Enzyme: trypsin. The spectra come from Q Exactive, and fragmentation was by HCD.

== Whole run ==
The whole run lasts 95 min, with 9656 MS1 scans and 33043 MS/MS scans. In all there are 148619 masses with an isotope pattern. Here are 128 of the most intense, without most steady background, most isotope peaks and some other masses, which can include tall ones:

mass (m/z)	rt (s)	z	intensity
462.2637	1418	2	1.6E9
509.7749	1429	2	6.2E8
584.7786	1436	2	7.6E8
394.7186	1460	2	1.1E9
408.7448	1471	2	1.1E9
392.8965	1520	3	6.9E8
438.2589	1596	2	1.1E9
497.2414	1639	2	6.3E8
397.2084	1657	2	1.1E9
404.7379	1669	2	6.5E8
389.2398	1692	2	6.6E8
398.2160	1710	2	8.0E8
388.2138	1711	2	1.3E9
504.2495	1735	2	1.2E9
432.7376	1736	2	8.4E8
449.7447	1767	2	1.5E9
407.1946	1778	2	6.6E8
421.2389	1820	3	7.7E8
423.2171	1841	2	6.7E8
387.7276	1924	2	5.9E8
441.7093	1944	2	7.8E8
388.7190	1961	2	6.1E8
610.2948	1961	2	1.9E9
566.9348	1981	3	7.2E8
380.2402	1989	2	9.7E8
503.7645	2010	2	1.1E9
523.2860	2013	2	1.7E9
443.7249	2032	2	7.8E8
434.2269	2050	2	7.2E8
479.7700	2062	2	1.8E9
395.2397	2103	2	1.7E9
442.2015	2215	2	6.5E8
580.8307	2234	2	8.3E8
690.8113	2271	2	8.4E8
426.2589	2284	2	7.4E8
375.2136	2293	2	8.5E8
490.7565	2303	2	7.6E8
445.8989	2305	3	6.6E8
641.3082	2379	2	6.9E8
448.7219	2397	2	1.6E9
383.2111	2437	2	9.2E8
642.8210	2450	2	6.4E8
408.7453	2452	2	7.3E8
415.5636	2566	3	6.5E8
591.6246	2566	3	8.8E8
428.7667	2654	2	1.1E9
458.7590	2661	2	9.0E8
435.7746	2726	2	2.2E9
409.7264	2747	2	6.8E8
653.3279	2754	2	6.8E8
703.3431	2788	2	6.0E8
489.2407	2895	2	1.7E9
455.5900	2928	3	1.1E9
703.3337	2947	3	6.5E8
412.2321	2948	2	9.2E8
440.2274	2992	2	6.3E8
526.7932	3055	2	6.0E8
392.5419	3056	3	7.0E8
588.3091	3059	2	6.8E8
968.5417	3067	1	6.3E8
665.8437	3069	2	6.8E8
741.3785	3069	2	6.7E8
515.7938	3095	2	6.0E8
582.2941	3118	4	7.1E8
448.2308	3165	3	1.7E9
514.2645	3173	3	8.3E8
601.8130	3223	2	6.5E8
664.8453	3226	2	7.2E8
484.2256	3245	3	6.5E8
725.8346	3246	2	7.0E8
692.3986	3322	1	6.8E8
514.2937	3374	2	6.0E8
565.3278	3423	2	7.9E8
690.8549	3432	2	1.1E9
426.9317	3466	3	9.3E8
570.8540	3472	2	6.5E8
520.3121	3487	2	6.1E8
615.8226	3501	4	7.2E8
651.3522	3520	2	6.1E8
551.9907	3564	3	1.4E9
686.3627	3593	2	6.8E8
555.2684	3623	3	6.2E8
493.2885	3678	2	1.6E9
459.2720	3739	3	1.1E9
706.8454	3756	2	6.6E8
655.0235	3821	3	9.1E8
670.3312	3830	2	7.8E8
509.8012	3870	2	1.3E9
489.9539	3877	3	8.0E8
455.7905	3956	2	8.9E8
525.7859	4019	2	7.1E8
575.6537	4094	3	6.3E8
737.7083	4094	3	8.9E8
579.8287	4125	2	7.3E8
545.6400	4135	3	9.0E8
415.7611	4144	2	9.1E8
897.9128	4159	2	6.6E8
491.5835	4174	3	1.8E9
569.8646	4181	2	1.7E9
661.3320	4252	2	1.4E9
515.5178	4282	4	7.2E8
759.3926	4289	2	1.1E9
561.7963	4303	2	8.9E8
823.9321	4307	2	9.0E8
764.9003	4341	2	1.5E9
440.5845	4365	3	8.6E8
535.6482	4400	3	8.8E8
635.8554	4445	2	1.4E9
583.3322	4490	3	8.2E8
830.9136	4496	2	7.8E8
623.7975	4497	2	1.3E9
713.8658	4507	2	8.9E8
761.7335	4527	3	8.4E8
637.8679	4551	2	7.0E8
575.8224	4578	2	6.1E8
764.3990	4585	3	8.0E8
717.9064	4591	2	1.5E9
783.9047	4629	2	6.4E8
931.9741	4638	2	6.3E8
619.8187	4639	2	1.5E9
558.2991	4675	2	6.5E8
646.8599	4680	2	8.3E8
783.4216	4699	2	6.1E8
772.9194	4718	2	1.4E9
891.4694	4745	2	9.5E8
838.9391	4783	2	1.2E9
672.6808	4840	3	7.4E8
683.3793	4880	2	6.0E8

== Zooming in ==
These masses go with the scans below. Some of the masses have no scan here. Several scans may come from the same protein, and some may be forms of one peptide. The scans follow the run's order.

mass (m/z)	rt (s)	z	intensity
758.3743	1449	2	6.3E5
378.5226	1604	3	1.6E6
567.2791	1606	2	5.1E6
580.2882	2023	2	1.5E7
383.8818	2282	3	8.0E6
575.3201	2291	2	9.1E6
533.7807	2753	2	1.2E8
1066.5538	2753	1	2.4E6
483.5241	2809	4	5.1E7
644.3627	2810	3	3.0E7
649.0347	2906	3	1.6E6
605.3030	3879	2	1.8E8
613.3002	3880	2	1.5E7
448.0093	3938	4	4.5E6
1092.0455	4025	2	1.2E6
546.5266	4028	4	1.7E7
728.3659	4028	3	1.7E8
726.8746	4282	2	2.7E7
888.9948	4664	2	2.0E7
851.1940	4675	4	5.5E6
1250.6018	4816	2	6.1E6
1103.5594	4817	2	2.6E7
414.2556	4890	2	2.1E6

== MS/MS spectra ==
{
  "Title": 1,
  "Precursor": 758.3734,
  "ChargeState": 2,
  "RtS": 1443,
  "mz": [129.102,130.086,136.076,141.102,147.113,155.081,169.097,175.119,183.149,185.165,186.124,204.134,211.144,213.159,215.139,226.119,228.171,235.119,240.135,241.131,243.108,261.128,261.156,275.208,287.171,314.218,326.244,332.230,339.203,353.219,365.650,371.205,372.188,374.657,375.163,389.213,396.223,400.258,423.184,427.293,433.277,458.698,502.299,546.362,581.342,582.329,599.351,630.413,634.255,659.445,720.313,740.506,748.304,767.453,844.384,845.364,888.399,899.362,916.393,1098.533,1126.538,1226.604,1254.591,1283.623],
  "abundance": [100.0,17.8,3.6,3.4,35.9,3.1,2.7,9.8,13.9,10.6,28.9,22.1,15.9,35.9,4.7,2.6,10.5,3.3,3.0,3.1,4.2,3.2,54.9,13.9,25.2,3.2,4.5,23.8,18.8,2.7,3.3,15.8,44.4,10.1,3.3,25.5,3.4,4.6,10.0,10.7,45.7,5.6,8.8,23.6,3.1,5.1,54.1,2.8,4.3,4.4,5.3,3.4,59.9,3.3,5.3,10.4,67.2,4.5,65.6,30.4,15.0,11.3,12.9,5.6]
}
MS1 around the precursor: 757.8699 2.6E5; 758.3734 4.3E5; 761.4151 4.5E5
Interpreted peaks: y1 +K at 147.11, y2 +G at 204.13, y3 +G at 261.16, y4 +Q at 389.21, y5 +L at 502.30, y6 +P at 599.35, y8 +PA at 767.45, b5 at 634.26, b6 +N at 748.30, b7 +P at 845.36, b7(2+) at 423.18, b8 +A at 916.39, b8(2+) at 458.70, b10 +PL at 1126.54, b11 +Q at 1254.59, y1-18 at 129.10, y1-17 at 130.09, y2-18 at 186.12, y4-18 at 371.21, y4-17 at 372.19, y6-17 at 582.33, b2-17 at 241.13, b8-17 at 899.36, a6 at 720.31, a8 at 888.40, a10 at 1098.53, int PA-28 at 141.10, int PA at 169.10, int PL-28 at 183.15, int PL at 211.14, int QGG at 243.11, int PLQ at 339.20, int PLQG at 396.22
Best match: TREC[Carbamidomethyl]SNPAPLQGGK with an M+1 precursor (prob. 0.99)

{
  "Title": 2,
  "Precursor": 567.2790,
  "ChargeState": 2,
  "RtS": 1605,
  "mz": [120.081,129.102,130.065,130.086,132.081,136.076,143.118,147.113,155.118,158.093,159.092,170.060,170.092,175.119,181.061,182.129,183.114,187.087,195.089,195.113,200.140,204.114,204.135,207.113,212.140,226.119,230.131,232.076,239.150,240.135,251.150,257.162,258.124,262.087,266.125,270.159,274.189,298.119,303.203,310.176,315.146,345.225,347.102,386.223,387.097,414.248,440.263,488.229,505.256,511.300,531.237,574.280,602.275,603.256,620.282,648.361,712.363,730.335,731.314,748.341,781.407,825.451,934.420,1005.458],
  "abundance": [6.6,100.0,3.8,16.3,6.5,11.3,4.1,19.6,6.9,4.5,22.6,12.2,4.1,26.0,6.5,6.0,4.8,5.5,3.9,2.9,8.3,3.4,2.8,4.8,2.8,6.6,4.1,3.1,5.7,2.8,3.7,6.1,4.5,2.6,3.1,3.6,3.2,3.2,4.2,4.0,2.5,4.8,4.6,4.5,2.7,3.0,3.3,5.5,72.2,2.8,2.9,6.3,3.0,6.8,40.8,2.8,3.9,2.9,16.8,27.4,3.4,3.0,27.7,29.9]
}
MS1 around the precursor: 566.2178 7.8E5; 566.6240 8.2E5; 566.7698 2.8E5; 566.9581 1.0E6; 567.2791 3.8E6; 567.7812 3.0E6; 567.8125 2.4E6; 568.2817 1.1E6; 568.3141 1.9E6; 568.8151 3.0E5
Interpreted peaks: y1 +R at 175.12, y2 +V at 274.19, y3 +A at 345.23, y4 +C[Carbamidomethyl] at 505.26, y5 +D at 620.28, y6 +Q at 748.34, y7 +W at 934.42, y8 +A at 1005.46, b2 +KA at 200.14, b3 +W at 386.22, y1-17 at 158.09, y2-17 at 257.16, y4-17 at 488.23, y5-18 at 602.28, y5-17 at 603.26, y6-18 at 730.34, y6-17 at 731.31, b2-18 at 182.13, b2-17 at 183.11, int AW-28 at 230.13, int C[Carbamidomethyl]A at 232.08, int AW at 258.12, int WQ at 315.15, int DC[Carbamidomethyl]A at 347.10, W immonium at 159.09
Best match: KAWQDC[Carbamidomethyl]AVR (prob. 0.99)
Further peaks fit a co-eluting peptide: NM[Oxidation]ATRPYSIHAHGVK, charge 3, m/z 566.62; its peaks: y1 at 147.11, b2 at 262.09, y3 at 303.20, y4 at 440.26, y5 at 511.30, y6 at 648.36

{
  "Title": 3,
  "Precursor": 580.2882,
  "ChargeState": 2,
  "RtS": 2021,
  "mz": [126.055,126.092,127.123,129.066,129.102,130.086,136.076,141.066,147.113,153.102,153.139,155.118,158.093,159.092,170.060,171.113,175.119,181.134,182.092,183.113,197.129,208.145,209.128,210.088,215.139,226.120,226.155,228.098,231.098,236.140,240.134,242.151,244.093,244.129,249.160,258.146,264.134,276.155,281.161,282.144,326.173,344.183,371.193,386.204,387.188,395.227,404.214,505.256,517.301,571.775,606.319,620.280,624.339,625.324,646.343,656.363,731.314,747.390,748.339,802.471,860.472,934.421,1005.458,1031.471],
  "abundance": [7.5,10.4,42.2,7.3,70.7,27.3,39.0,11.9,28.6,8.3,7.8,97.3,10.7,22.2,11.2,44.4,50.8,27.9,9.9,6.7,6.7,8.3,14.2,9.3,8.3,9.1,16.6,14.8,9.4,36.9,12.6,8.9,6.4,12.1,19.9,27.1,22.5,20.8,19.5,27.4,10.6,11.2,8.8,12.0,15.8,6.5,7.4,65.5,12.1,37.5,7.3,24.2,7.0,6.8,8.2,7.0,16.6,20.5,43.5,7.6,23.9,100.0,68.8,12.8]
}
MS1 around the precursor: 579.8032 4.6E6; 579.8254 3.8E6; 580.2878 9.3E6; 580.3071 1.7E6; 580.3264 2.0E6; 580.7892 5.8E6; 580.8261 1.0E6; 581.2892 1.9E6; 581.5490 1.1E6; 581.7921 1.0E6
Relative to scan 2, this peptide measures about 26.02 Da heavier. Recurring here: that scan's y1, y4, y5, y6, y7 and y8. Shifted by that mass: that scan's b2 to 226.16.
Interpreted peaks: y1 +R at 175.12, y4 +C[Carbamidomethyl]AV at 505.26, y5 +D at 620.28, y6 +Q at 748.34, y7 +W at 934.42, y8 +A at 1005.46, b1 +[Delta:H(2)C(2)]-K at 155.12, b2 +A at 226.16, y1-17 at 158.09, y6-17 at 731.31, b2-18 at 208.15, b2-17 at 209.13, a1 at 127.12, precursor-17(2+) at 571.78, int AV at 171.11, int QD at 244.09, W immonium at 159.09
Best match: [Delta:H(2)C(2)]-KAWQDC[Carbamidomethyl]AVR (prob. 0.85)

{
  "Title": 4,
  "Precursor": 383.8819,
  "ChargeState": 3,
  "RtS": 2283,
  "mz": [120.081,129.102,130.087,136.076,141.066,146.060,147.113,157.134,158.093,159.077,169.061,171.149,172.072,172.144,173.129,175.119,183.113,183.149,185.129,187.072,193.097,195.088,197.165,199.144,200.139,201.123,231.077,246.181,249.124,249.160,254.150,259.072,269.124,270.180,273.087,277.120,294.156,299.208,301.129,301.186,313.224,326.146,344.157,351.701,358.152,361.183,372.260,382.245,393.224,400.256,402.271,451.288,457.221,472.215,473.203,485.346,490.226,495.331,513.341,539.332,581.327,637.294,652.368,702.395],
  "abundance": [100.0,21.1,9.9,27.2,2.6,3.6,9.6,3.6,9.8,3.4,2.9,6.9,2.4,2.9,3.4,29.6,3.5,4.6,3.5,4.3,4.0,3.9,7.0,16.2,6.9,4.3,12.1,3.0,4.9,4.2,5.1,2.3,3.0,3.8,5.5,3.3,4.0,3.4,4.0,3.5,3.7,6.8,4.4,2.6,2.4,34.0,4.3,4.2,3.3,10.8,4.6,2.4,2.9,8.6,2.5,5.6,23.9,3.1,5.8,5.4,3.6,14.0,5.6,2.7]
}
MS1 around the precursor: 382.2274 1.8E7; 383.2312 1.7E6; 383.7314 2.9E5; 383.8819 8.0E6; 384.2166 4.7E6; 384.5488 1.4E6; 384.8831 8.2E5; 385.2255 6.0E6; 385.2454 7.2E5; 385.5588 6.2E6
Interpreted peaks: y1 +R at 175.12, y3 +GE at 361.18, y4 +E at 490.23, y5 +F at 637.29, b2 +KA at 200.14, b3 +T at 301.19, b4 +V at 400.26, b5 +L at 513.34, y1-17 at 158.09, y3-17 at 344.16, y4-18 at 472.22, y4-17 at 473.20, b2-17 at 183.11, b4-18 at 382.25, b5-18 at 495.33, a2 at 172.14, a4 at 372.26, a5 at 485.35, int EG-28 at 159.08, int EG-18 at 169.06, int TV-28 at 173.13, int EG at 187.07, int TV at 201.12, int FE-28 at 249.12, int FE at 277.12, F immonium at 120.08
Best match: KATVLFEGER (prob. 0.99)

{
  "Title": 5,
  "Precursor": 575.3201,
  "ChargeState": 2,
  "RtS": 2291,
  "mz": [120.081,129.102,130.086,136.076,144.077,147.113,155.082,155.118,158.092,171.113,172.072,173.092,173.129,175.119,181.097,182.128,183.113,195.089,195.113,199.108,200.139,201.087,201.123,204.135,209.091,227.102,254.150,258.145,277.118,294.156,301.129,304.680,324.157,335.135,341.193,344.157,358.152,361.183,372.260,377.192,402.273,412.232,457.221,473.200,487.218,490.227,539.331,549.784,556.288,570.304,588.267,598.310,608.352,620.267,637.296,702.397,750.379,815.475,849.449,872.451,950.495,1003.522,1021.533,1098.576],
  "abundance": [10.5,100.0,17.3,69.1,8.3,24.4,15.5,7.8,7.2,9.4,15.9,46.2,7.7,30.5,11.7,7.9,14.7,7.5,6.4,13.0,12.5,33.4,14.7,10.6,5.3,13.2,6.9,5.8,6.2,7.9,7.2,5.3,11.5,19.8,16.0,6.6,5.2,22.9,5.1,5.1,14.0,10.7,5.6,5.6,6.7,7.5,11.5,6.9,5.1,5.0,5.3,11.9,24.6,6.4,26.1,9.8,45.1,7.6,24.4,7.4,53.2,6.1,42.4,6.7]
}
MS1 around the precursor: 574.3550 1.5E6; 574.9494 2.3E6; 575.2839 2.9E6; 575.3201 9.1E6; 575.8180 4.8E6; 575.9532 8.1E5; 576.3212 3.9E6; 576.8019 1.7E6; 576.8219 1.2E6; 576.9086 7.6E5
The same neutral mass as scan 4, at another charge and at about the same time. Shared peaks include scan 4's b2, y1, y3, y4 and y5.
Interpreted peaks: y1 +R at 175.12, y3 +GE at 361.18, y4 +E at 490.23, y5 +F at 637.30, y6 +L at 750.38, y7 +V at 849.45, y8 +T at 950.50, y9 +A at 1021.53, b2 +KA at 200.14, y1-17 at 158.09, y3-17 at 344.16, y4-17 at 473.20, y5-17 at 620.27, y9-18 at 1003.52, b2-18 at 182.13, b2-17 at 183.11, F immonium at 120.08
Best match: KATVLFEGER (prob. 0.99)

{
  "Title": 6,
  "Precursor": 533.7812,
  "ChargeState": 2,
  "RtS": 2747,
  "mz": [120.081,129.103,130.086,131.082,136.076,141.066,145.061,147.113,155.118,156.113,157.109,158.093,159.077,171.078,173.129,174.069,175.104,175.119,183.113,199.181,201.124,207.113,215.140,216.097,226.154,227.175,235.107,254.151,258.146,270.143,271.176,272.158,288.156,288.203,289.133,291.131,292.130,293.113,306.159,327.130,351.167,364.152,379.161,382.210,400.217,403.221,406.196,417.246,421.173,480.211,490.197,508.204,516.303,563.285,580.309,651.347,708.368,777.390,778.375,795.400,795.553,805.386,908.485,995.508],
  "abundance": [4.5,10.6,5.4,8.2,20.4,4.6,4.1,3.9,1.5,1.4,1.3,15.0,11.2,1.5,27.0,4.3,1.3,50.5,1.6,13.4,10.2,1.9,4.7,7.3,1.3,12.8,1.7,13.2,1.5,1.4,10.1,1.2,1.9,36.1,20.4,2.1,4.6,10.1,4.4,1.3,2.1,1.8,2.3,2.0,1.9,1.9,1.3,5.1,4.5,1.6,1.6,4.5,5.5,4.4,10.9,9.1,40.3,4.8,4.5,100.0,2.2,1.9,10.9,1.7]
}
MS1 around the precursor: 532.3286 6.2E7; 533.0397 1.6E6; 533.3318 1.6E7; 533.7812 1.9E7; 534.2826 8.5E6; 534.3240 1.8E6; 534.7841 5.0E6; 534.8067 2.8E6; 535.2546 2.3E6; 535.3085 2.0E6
Interpreted peaks: y1 +R at 175.12, y2 +L at 288.20, y3 +E at 417.25, y4 +Y at 580.31, y5 +A at 651.35, y6 +G at 708.37, y7 +S at 795.40, y8 +I at 908.49, y9 +S at 995.51, b2 +AS at 159.08, b3 +I at 272.16, y1-18 at 157.11, y1-17 at 158.09, y2-17 at 271.18, y3-17 at 400.22, y4-17 at 563.29, y7-18 at 777.39, y7-17 at 778.38, b2-18 at 141.07, b3-18 at 254.15, a2 at 131.08, int SG at 145.06, int SI-28 at 173.13, int SI-18 at 183.11, int SI at 201.12, int AY-28 at 207.11, int SGA at 216.10, int AY at 235.11, int ISG at 258.15, int SIS-18 at 270.14, int SIS at 288.16, int GAY at 292.13, int YE at 293.11, int AYE at 364.15, int SGAY at 379.16, int YEL at 406.20, int GAYE at 421.17, Y immonium at 136.08
Best match: ASISGAYELR (prob. 0.99)

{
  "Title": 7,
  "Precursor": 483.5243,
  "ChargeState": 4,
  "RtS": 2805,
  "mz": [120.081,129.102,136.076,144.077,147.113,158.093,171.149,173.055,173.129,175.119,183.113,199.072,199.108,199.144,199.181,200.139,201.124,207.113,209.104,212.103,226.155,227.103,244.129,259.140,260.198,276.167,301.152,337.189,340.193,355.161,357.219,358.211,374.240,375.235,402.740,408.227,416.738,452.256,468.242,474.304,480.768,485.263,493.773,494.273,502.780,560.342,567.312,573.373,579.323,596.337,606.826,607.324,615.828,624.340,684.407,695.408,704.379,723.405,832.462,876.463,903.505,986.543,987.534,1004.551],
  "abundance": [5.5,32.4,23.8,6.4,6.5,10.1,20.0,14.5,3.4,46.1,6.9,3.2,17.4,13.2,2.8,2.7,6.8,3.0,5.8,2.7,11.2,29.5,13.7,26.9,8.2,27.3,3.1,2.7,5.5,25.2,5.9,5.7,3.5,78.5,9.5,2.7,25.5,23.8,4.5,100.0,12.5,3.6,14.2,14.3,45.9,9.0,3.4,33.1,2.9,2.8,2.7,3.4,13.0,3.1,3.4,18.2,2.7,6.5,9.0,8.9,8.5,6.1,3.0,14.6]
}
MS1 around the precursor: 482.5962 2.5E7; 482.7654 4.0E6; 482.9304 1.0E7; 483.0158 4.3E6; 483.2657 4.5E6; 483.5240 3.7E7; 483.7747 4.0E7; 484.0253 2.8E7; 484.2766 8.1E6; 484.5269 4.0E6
Interpreted peaks: y1 +R at 175.12, y2 +T at 276.17, y3 +V at 375.24, y4 +V at 474.30, y5 +V at 573.37, b2 +KP at 226.16, b5 +ELQ at 596.34, b6 +V at 695.41, b7 +H at 832.46, b7(2+) at 416.74, b8 +A at 903.51, b8(2+) at 452.26, b9 +T at 1004.55, b9(2+) at 502.78, b11(2+) +PE at 615.83, y1-17 at 158.09, y2-17 at 259.14, y3-17 at 358.21, y6-17 at 684.41, b3-18 at 337.19, b7-17(2+) at 408.23, b9-18 at 986.54, b9-17 at 987.53, b9-18(2+) at 493.77, b11-18(2+) at 606.83, int VV-28 at 171.15, int VT-28 at 173.13, int VT-18 at 183.11, int TP at 199.11, int VV at 199.14, int VT at 201.12, int HA at 209.10, int PE at 227.10, int PEQ at 355.16, int PELQ at 468.24, int PELQV at 567.31, b9-18(2+) isotope at 494.27, b11-18(2+) isotope at 607.32
Best match: KPELQVHATPEQVVVTR (prob. 0.99)

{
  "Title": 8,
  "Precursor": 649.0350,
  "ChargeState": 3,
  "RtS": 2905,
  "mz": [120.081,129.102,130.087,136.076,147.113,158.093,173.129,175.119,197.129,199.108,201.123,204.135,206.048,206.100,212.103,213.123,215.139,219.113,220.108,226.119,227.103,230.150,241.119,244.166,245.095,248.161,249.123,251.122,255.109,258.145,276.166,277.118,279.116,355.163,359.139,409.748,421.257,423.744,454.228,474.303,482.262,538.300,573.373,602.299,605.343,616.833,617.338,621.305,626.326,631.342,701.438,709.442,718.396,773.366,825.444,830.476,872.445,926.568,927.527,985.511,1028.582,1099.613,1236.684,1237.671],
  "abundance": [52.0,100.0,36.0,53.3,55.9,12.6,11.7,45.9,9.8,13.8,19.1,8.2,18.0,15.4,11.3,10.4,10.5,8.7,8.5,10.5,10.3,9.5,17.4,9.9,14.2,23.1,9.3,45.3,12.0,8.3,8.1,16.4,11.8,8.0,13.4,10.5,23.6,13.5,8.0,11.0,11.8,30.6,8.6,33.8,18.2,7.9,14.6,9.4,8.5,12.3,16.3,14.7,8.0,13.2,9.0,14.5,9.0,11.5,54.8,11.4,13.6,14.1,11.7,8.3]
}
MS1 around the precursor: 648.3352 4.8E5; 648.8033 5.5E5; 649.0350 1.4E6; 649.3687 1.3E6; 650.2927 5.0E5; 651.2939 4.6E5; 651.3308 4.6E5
Relative to scan 7, the neutral mass is about 14.02 Da heavier. Recurring here: scan 7's y1, y2, y4 and y5. Shifted by that mass, divided by the ion's charge: that scan's b7(2+) to 423.74.
Interpreted peaks: y1 +R at 175.12, y2 +T at 276.17, y4 +VV at 474.30, y5 +V at 573.37, y6 +Q at 701.44, y7 +E at 830.48, y8 +P at 927.53, y9 +T at 1028.58, y10 +A at 1099.61, y11 +H at 1236.68, b7(2+) at 423.74, y1-17 at 158.09
Best match: KPE[Methyl]LQVHATPEQVVVTR (prob. 0.80)

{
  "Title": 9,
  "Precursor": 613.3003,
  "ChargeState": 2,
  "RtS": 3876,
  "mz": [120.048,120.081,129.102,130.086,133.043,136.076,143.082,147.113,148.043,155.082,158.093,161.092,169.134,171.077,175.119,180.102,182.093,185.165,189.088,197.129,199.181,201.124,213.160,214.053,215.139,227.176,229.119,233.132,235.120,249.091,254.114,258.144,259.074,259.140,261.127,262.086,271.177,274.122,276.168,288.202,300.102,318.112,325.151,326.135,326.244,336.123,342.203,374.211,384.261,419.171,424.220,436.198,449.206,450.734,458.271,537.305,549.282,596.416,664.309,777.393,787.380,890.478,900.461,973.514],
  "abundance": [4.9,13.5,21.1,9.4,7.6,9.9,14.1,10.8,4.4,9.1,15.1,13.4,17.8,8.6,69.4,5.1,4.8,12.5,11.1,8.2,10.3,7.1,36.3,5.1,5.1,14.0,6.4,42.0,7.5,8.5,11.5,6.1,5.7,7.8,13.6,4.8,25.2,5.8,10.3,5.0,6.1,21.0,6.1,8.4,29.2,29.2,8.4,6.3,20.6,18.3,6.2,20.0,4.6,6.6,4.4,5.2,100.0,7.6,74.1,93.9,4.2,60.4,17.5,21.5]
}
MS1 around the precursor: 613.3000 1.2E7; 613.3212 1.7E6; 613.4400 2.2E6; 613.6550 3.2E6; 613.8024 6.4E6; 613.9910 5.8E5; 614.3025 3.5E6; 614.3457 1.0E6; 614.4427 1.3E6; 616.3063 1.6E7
Interpreted peaks: y1 +R at 175.12, y2 +T at 276.17, y3 +C[Carbamidomethyl] at 436.20, y4 +I at 549.28, y5 +D at 664.31, y6 +L at 777.39, y7 +I at 890.48, b2 +ST at 189.09, b3 +M[Oxidation] at 336.12, b4 +I at 449.21, y1-17 at 158.09, y2-17 at 259.14, y3-17 at 419.17, y8-64 at 973.51, b2-18 at 171.08, b3-18 at 318.11, a2 at 161.09, int IL-28 at 199.18, int LD-28 at 201.12, int IL at 227.18, int LD at 229.12, int M[Oxidation]I-28 at 233.13, int TM[Oxidation] at 249.09, int M[Oxidation]I at 261.13, int C[Carbamidomethyl]T at 262.09, int IC[Carbamidomethyl] at 274.12, int ILD at 342.20, int M[Oxidation]IL at 374.21, C(cam) immonium at 133.04
Best match: STM[Oxidation]ILDIC[Carbamidomethyl]TR (prob. 0.99)

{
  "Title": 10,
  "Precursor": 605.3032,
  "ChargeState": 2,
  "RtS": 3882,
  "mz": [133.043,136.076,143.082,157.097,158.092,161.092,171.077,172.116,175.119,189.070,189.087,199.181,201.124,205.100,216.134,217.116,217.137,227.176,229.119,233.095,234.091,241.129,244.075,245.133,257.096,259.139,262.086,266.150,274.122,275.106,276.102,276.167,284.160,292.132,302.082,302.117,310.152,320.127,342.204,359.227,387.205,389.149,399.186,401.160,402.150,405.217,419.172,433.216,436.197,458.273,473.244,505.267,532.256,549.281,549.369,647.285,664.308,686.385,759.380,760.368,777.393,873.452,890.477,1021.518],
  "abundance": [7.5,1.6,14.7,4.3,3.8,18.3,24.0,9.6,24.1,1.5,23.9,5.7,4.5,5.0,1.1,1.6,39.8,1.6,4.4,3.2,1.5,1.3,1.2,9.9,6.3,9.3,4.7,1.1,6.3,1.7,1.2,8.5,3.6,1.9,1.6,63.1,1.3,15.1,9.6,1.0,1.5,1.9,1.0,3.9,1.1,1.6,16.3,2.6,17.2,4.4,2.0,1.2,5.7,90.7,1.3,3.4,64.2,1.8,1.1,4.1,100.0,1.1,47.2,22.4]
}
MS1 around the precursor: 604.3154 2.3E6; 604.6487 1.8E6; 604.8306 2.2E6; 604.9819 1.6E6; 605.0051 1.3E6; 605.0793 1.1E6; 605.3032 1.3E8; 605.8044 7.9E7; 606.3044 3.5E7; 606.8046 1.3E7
Against scan 9, the neutral mass is about 15.99 Da lighter. Recurring here: that scan's b2, y1, y2, y3, y4, y5, y6 and y7. Moved by the same mass: that scan's b3 to 320.13, b4 to 433.22.
Interpreted peaks: y1 +R at 175.12, y2 +T at 276.17, y3 +C[Carbamidomethyl] at 436.20, y4 +I at 549.28, y5 +D at 664.31, y6 +L at 777.39, y7 +I at 890.48, y8 +M at 1021.52, b2 +ST at 189.09, b3 +M at 320.13, b4 +I at 433.22, y1-17 at 158.09, y2-17 at 259.14, y3-17 at 419.17, y4-17 at 532.26, y5-17 at 647.29, y6-18 at 759.38, y6-17 at 760.37, y7-17 at 873.45, b2-18 at 171.08, b3-18 at 302.12, a2 at 161.09, a3 at 292.13, a4 at 405.22, int IL-28 at 199.18, int LD-28 at 201.12, int TM-28 at 205.10, int MI-28 at 217.14, int IL at 227.18, int LD at 229.12, int TM at 233.10, int C[Carbamidomethyl]T-28 at 234.09, int C[Carbamidomethyl]T-18 at 244.08, int MI at 245.13, int C[Carbamidomethyl]T at 262.09, int IC[Carbamidomethyl] at 274.12, int ILD at 342.20, int DIC[Carbamidomethyl] at 389.15, int MILD at 473.24, C(cam) immonium at 133.04
Best match: STMILDIC[Carbamidomethyl]TR (prob. 0.99)

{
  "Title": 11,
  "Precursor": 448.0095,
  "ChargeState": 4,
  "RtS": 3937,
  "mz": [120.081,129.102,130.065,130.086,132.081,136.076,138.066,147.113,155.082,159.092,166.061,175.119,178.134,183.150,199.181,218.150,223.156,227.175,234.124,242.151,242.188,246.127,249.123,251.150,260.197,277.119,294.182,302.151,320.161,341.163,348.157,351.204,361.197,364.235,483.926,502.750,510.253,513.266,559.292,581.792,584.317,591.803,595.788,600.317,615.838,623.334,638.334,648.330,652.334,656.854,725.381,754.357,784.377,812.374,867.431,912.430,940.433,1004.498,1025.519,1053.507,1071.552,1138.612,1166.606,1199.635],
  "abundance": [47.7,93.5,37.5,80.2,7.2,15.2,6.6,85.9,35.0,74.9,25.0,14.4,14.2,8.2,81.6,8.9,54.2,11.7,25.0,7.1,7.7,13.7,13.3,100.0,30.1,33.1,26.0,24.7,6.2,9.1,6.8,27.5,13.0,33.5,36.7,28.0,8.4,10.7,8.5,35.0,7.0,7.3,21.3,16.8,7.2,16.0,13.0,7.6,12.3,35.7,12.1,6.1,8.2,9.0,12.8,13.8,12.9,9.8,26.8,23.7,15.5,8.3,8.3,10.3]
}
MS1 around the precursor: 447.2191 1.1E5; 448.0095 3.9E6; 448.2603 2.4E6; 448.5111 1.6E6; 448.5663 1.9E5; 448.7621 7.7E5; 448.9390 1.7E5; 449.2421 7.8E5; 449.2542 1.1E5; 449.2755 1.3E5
Interpreted peaks: y1 +K at 147.11, y2 +L at 260.20, y9 at 1071.55, y10(2+) +Q at 600.32, y11(2+) +L at 656.85, y12(2+) +H at 725.38, y12(3+) at 483.93, b2 +LL at 227.18, y1-18 at 129.10, y1-17 at 130.09, y2-18 at 242.19, y10-17(2+) at 591.80, a2 at 199.18, int PGW at 341.16, int LLH at 364.24, W immonium at 159.09
Best match: LLLHLQGEREPGWLK (prob. 0.99)

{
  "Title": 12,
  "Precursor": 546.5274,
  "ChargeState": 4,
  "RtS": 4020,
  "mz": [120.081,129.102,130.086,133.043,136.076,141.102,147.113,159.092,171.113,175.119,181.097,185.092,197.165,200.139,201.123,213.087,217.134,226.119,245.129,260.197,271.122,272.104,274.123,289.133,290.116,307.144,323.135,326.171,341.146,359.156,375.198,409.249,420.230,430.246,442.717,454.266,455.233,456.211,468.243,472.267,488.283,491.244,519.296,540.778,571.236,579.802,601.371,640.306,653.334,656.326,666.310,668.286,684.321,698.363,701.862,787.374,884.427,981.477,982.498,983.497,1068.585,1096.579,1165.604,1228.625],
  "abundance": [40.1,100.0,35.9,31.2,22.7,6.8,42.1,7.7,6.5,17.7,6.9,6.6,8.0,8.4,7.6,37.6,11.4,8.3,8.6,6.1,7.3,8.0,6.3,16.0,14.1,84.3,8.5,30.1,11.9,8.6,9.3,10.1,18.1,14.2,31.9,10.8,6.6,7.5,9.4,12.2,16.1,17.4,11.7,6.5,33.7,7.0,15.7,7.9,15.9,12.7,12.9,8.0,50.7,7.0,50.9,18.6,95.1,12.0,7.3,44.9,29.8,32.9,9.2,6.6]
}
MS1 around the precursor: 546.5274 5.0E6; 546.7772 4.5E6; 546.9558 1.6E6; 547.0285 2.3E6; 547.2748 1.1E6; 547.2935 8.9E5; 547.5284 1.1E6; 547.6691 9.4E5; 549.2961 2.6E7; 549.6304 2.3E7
Interpreted peaks: y1 +K at 147.11, y2 +C[Carbamidomethyl] at 307.14, y3 +L at 420.23, y4 +V at 519.30, y10(2+) at 579.80, y11(2+) +F at 653.33, y12(2+) +P at 701.86, y12(3+) at 468.24, b3 +DDK at 359.16, b4 +P at 456.21, b5 +D at 571.24, b6 +L at 684.32, y1-18 at 129.10, y1-17 at 130.09, y2-18 at 289.13, y2-17 at 290.12, b3-18 at 341.15, b6-18 at 666.31, a6 at 656.33, int PDL at 326.17, int KPDL at 454.27, int PFAR at 472.27, int PFARPE at 698.36, F immonium at 120.08, C(cam) immonium at 133.04
Best match: DDKPDLPPFARPEADVLC[Carbamidomethyl]K (prob. 0.99)

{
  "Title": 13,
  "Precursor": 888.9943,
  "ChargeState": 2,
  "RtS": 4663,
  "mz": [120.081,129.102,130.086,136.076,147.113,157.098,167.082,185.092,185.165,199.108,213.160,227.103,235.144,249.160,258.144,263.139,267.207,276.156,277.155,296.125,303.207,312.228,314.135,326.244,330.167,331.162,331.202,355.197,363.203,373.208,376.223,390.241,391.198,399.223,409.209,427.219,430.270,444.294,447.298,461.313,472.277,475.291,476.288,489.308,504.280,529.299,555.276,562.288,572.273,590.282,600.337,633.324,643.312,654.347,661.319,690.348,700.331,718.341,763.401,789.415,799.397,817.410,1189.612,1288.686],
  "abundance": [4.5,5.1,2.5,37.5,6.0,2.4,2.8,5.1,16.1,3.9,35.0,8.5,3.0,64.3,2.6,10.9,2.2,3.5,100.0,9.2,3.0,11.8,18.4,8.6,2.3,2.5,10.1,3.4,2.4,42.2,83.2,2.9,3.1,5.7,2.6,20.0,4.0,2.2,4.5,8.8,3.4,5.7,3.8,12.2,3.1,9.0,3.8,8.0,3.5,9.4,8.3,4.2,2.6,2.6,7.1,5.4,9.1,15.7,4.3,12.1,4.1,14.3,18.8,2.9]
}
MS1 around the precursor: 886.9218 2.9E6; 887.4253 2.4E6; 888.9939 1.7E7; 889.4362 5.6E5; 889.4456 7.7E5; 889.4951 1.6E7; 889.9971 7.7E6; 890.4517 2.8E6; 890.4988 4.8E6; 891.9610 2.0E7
Interpreted peaks: y1 +K at 147.11, y2 +E at 276.16, y3 +P at 373.21, y4 +V at 472.28, y5 +G at 529.30, y6 +A at 600.34, y7 +Y at 763.40, y11 at 1189.61, y12 +V at 1288.69, b2 +YI at 277.16, b3 +V at 376.22, b4 +L at 489.31, y1-18 at 129.10, y1-17 at 130.09, y2-18 at 258.14, y3-18 at 355.20, a2 at 249.16, a4 at 461.31, int GV at 157.10, int PS-18 at 167.08, int PS at 185.09, int IV-28 at 185.17, int PE-28 at 199.11, int IV at 213.16, int PE at 227.10, int PSE-18 at 296.13, int VLV at 312.23, int PSE at 314.14, int IVL at 326.24, int SEL at 330.17, int YAGV at 391.20, int PSEL at 427.22, int PSELY at 590.28, int PSELYA at 661.32, Y immonium at 136.08
Best match: YIVLVPSELYAGVPEK (prob. 0.99)

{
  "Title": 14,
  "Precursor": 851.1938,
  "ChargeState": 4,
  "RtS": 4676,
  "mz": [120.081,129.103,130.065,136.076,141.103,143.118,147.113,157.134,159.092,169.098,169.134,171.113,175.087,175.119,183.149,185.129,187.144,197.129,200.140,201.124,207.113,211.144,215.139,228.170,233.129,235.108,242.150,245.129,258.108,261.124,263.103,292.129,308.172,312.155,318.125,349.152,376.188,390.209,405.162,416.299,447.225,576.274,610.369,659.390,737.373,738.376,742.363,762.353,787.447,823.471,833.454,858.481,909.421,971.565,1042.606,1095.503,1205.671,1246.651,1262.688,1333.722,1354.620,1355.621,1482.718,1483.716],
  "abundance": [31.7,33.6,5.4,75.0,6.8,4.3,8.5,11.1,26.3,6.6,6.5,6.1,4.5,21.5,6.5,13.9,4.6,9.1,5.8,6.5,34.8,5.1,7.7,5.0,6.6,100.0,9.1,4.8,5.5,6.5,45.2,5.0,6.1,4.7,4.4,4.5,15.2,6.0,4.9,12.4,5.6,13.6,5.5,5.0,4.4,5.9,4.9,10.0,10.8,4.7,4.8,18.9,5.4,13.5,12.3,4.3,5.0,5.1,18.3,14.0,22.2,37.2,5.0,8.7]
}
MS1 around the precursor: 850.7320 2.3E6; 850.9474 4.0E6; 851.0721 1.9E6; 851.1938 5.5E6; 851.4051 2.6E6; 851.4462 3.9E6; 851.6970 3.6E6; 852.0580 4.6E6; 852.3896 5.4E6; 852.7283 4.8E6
Interpreted peaks: y1 +R at 175.12, y3 +KL at 416.30, y5 +QD at 659.39, y6 +Q at 787.45, y7 +A at 858.48, y8 +L at 971.57, y9 +A at 1042.61, y10 +Y at 1205.67, y11 +G at 1262.69, y12 +A at 1333.72, b2 +DF at 263.10, b3 +L at 376.19, b4 +A at 447.23, y3-17(2+) at 200.14, a2 at 235.11, int VA-28 at 143.12, int LA-28 at 157.13, int VA at 171.11, int LA at 185.13, int PY-28 at 233.13, int LQ at 242.15, int PY at 261.12, int AGY at 292.13, int ANY at 349.15, F immonium at 120.08, Y immonium at 136.08
Best match: DFLAANYMNLQRPYSVAIAGYALAQQDKLR with an M+1 precursor (prob. 0.85)

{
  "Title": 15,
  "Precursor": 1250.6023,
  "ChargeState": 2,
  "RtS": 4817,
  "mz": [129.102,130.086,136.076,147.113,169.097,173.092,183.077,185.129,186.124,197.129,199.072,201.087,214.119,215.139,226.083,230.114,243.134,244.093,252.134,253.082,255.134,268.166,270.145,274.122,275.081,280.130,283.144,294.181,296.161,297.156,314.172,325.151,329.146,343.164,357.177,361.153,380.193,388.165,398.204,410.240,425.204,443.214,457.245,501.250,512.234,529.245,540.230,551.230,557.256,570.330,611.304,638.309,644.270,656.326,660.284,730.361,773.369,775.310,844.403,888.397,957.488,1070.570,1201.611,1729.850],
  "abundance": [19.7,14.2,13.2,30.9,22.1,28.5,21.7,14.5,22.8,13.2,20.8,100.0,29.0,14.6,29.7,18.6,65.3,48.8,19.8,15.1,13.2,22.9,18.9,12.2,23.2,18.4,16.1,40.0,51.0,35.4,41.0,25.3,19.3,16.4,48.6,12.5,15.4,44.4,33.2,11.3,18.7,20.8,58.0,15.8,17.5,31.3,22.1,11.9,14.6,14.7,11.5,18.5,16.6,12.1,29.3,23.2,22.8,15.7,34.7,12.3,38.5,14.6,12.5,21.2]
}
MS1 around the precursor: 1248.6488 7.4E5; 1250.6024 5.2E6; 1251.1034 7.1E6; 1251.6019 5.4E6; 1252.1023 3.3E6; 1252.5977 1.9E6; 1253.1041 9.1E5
Interpreted peaks: y1 +K at 147.11, y2 +F at 294.18, y3 +Y at 457.25, y4 +I at 570.33, y5 +C[Carbamidomethyl] at 730.36, y6 +N at 844.40, y7 +L at 957.49, y8 +I at 1070.57, y9 +M at 1201.61, y14 at 1729.85, b2 +EA at 201.09, b3 +L at 314.17, b4 +E at 443.21, b5 +N at 557.26, b6 +V at 656.33, y1-18 at 129.10, y1-17 at 130.09, b2-18 at 183.08, b3-18 at 296.16, b4-18 at 425.20, b5-17 at 540.23, b6-18 at 638.31, a2 at 173.09, int PA at 169.10, int AL at 185.13, int NV-28 at 186.12, int NV at 214.12, int LE-28 at 215.14, int EN-18 at 226.08, int TQ at 230.11, int LE at 243.13, int EN at 244.09, int PAT-18 at 252.13, int PAT at 270.15, int C[Carbamidomethyl]I at 274.12, int NC[Carbamidomethyl] at 275.08, int ENV-18 at 325.15, int NVD at 329.15, int ENV at 343.16, int LEN at 357.18, int TQM at 361.15, int LNC[Carbamidomethyl] at 388.17, int PATQ at 398.20, int ILNC[Carbamidomethyl] at 501.25, int PATQM at 529.25, int NC[Carbamidomethyl]IY at 551.23, int PATQMM at 660.28, Y immonium at 136.08
Best match: EALENVDPATQMMILNC[Carbamidomethyl]IYFK (prob. 0.99)

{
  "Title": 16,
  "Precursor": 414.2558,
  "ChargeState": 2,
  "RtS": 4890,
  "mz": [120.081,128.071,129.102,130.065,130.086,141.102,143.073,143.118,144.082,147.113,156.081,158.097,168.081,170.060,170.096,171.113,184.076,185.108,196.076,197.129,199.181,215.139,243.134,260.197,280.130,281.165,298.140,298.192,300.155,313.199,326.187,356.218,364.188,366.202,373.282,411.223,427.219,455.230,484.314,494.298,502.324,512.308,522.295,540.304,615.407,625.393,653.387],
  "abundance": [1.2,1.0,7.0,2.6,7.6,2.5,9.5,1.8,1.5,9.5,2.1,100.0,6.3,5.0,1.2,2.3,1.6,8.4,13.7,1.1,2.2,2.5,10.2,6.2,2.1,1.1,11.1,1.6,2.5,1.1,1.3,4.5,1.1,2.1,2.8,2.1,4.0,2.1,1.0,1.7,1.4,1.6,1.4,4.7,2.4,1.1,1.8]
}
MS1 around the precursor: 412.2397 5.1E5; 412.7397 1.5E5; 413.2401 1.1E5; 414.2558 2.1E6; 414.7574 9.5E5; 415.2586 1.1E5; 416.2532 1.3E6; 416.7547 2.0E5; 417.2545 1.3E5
Interpreted peaks: y1 +K at 147.11, y2 +I at 260.20, y3 +L at 373.28, y4 +E at 502.32, b2 +PV at 197.13, y1-18 at 129.10, y1-17 at 130.09, y4-18 at 484.31
Best match: PVQELIK with an M+1 precursor (prob. 0.75)

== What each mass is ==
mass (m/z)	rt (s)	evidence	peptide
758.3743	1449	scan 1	TREC[Carbamidomethyl]SNPAPLQGGK with an M+1 precursor
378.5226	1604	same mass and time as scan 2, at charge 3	KAWQDC[Carbamidomethyl]AVR
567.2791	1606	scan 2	KAWQDC[Carbamidomethyl]AVR
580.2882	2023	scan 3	[Delta:H(2)C(2)]-KAWQDC[Carbamidomethyl]AVR
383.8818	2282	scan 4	KATVLFEGER
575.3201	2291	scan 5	KATVLFEGER
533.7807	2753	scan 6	ASISGAYELR
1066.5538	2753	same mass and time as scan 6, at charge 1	ASISGAYELR
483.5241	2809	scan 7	KPELQVHATPEQVVVTR
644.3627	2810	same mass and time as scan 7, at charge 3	KPELQVHATPEQVVVTR
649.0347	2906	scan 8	KPE[Methyl]LQVHATPEQVVVTR (uncertain)
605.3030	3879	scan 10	STMILDIC[Carbamidomethyl]TR
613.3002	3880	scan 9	STM[Oxidation]ILDIC[Carbamidomethyl]TR
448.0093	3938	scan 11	LLLHLQGEREPGWLK
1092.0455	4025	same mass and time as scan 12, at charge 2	DDKPDLPPFARPEADVLC[Carbamidomethyl]K
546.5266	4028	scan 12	DDKPDLPPFARPEADVLC[Carbamidomethyl]K
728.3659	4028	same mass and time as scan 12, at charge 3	DDKPDLPPFARPEADVLC[Carbamidomethyl]K
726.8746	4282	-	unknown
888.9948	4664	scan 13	YIVLVPSELYAGVPEK
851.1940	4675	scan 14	DFLAANYMNLQRPYSVAIAGYALAQQDKLR with an M+1 precursor
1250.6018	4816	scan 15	EALENVDPATQMMILNC[Carbamidomethyl]IYFK
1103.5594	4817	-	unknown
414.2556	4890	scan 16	PVQELIK with an M+1 precursor (uncertain)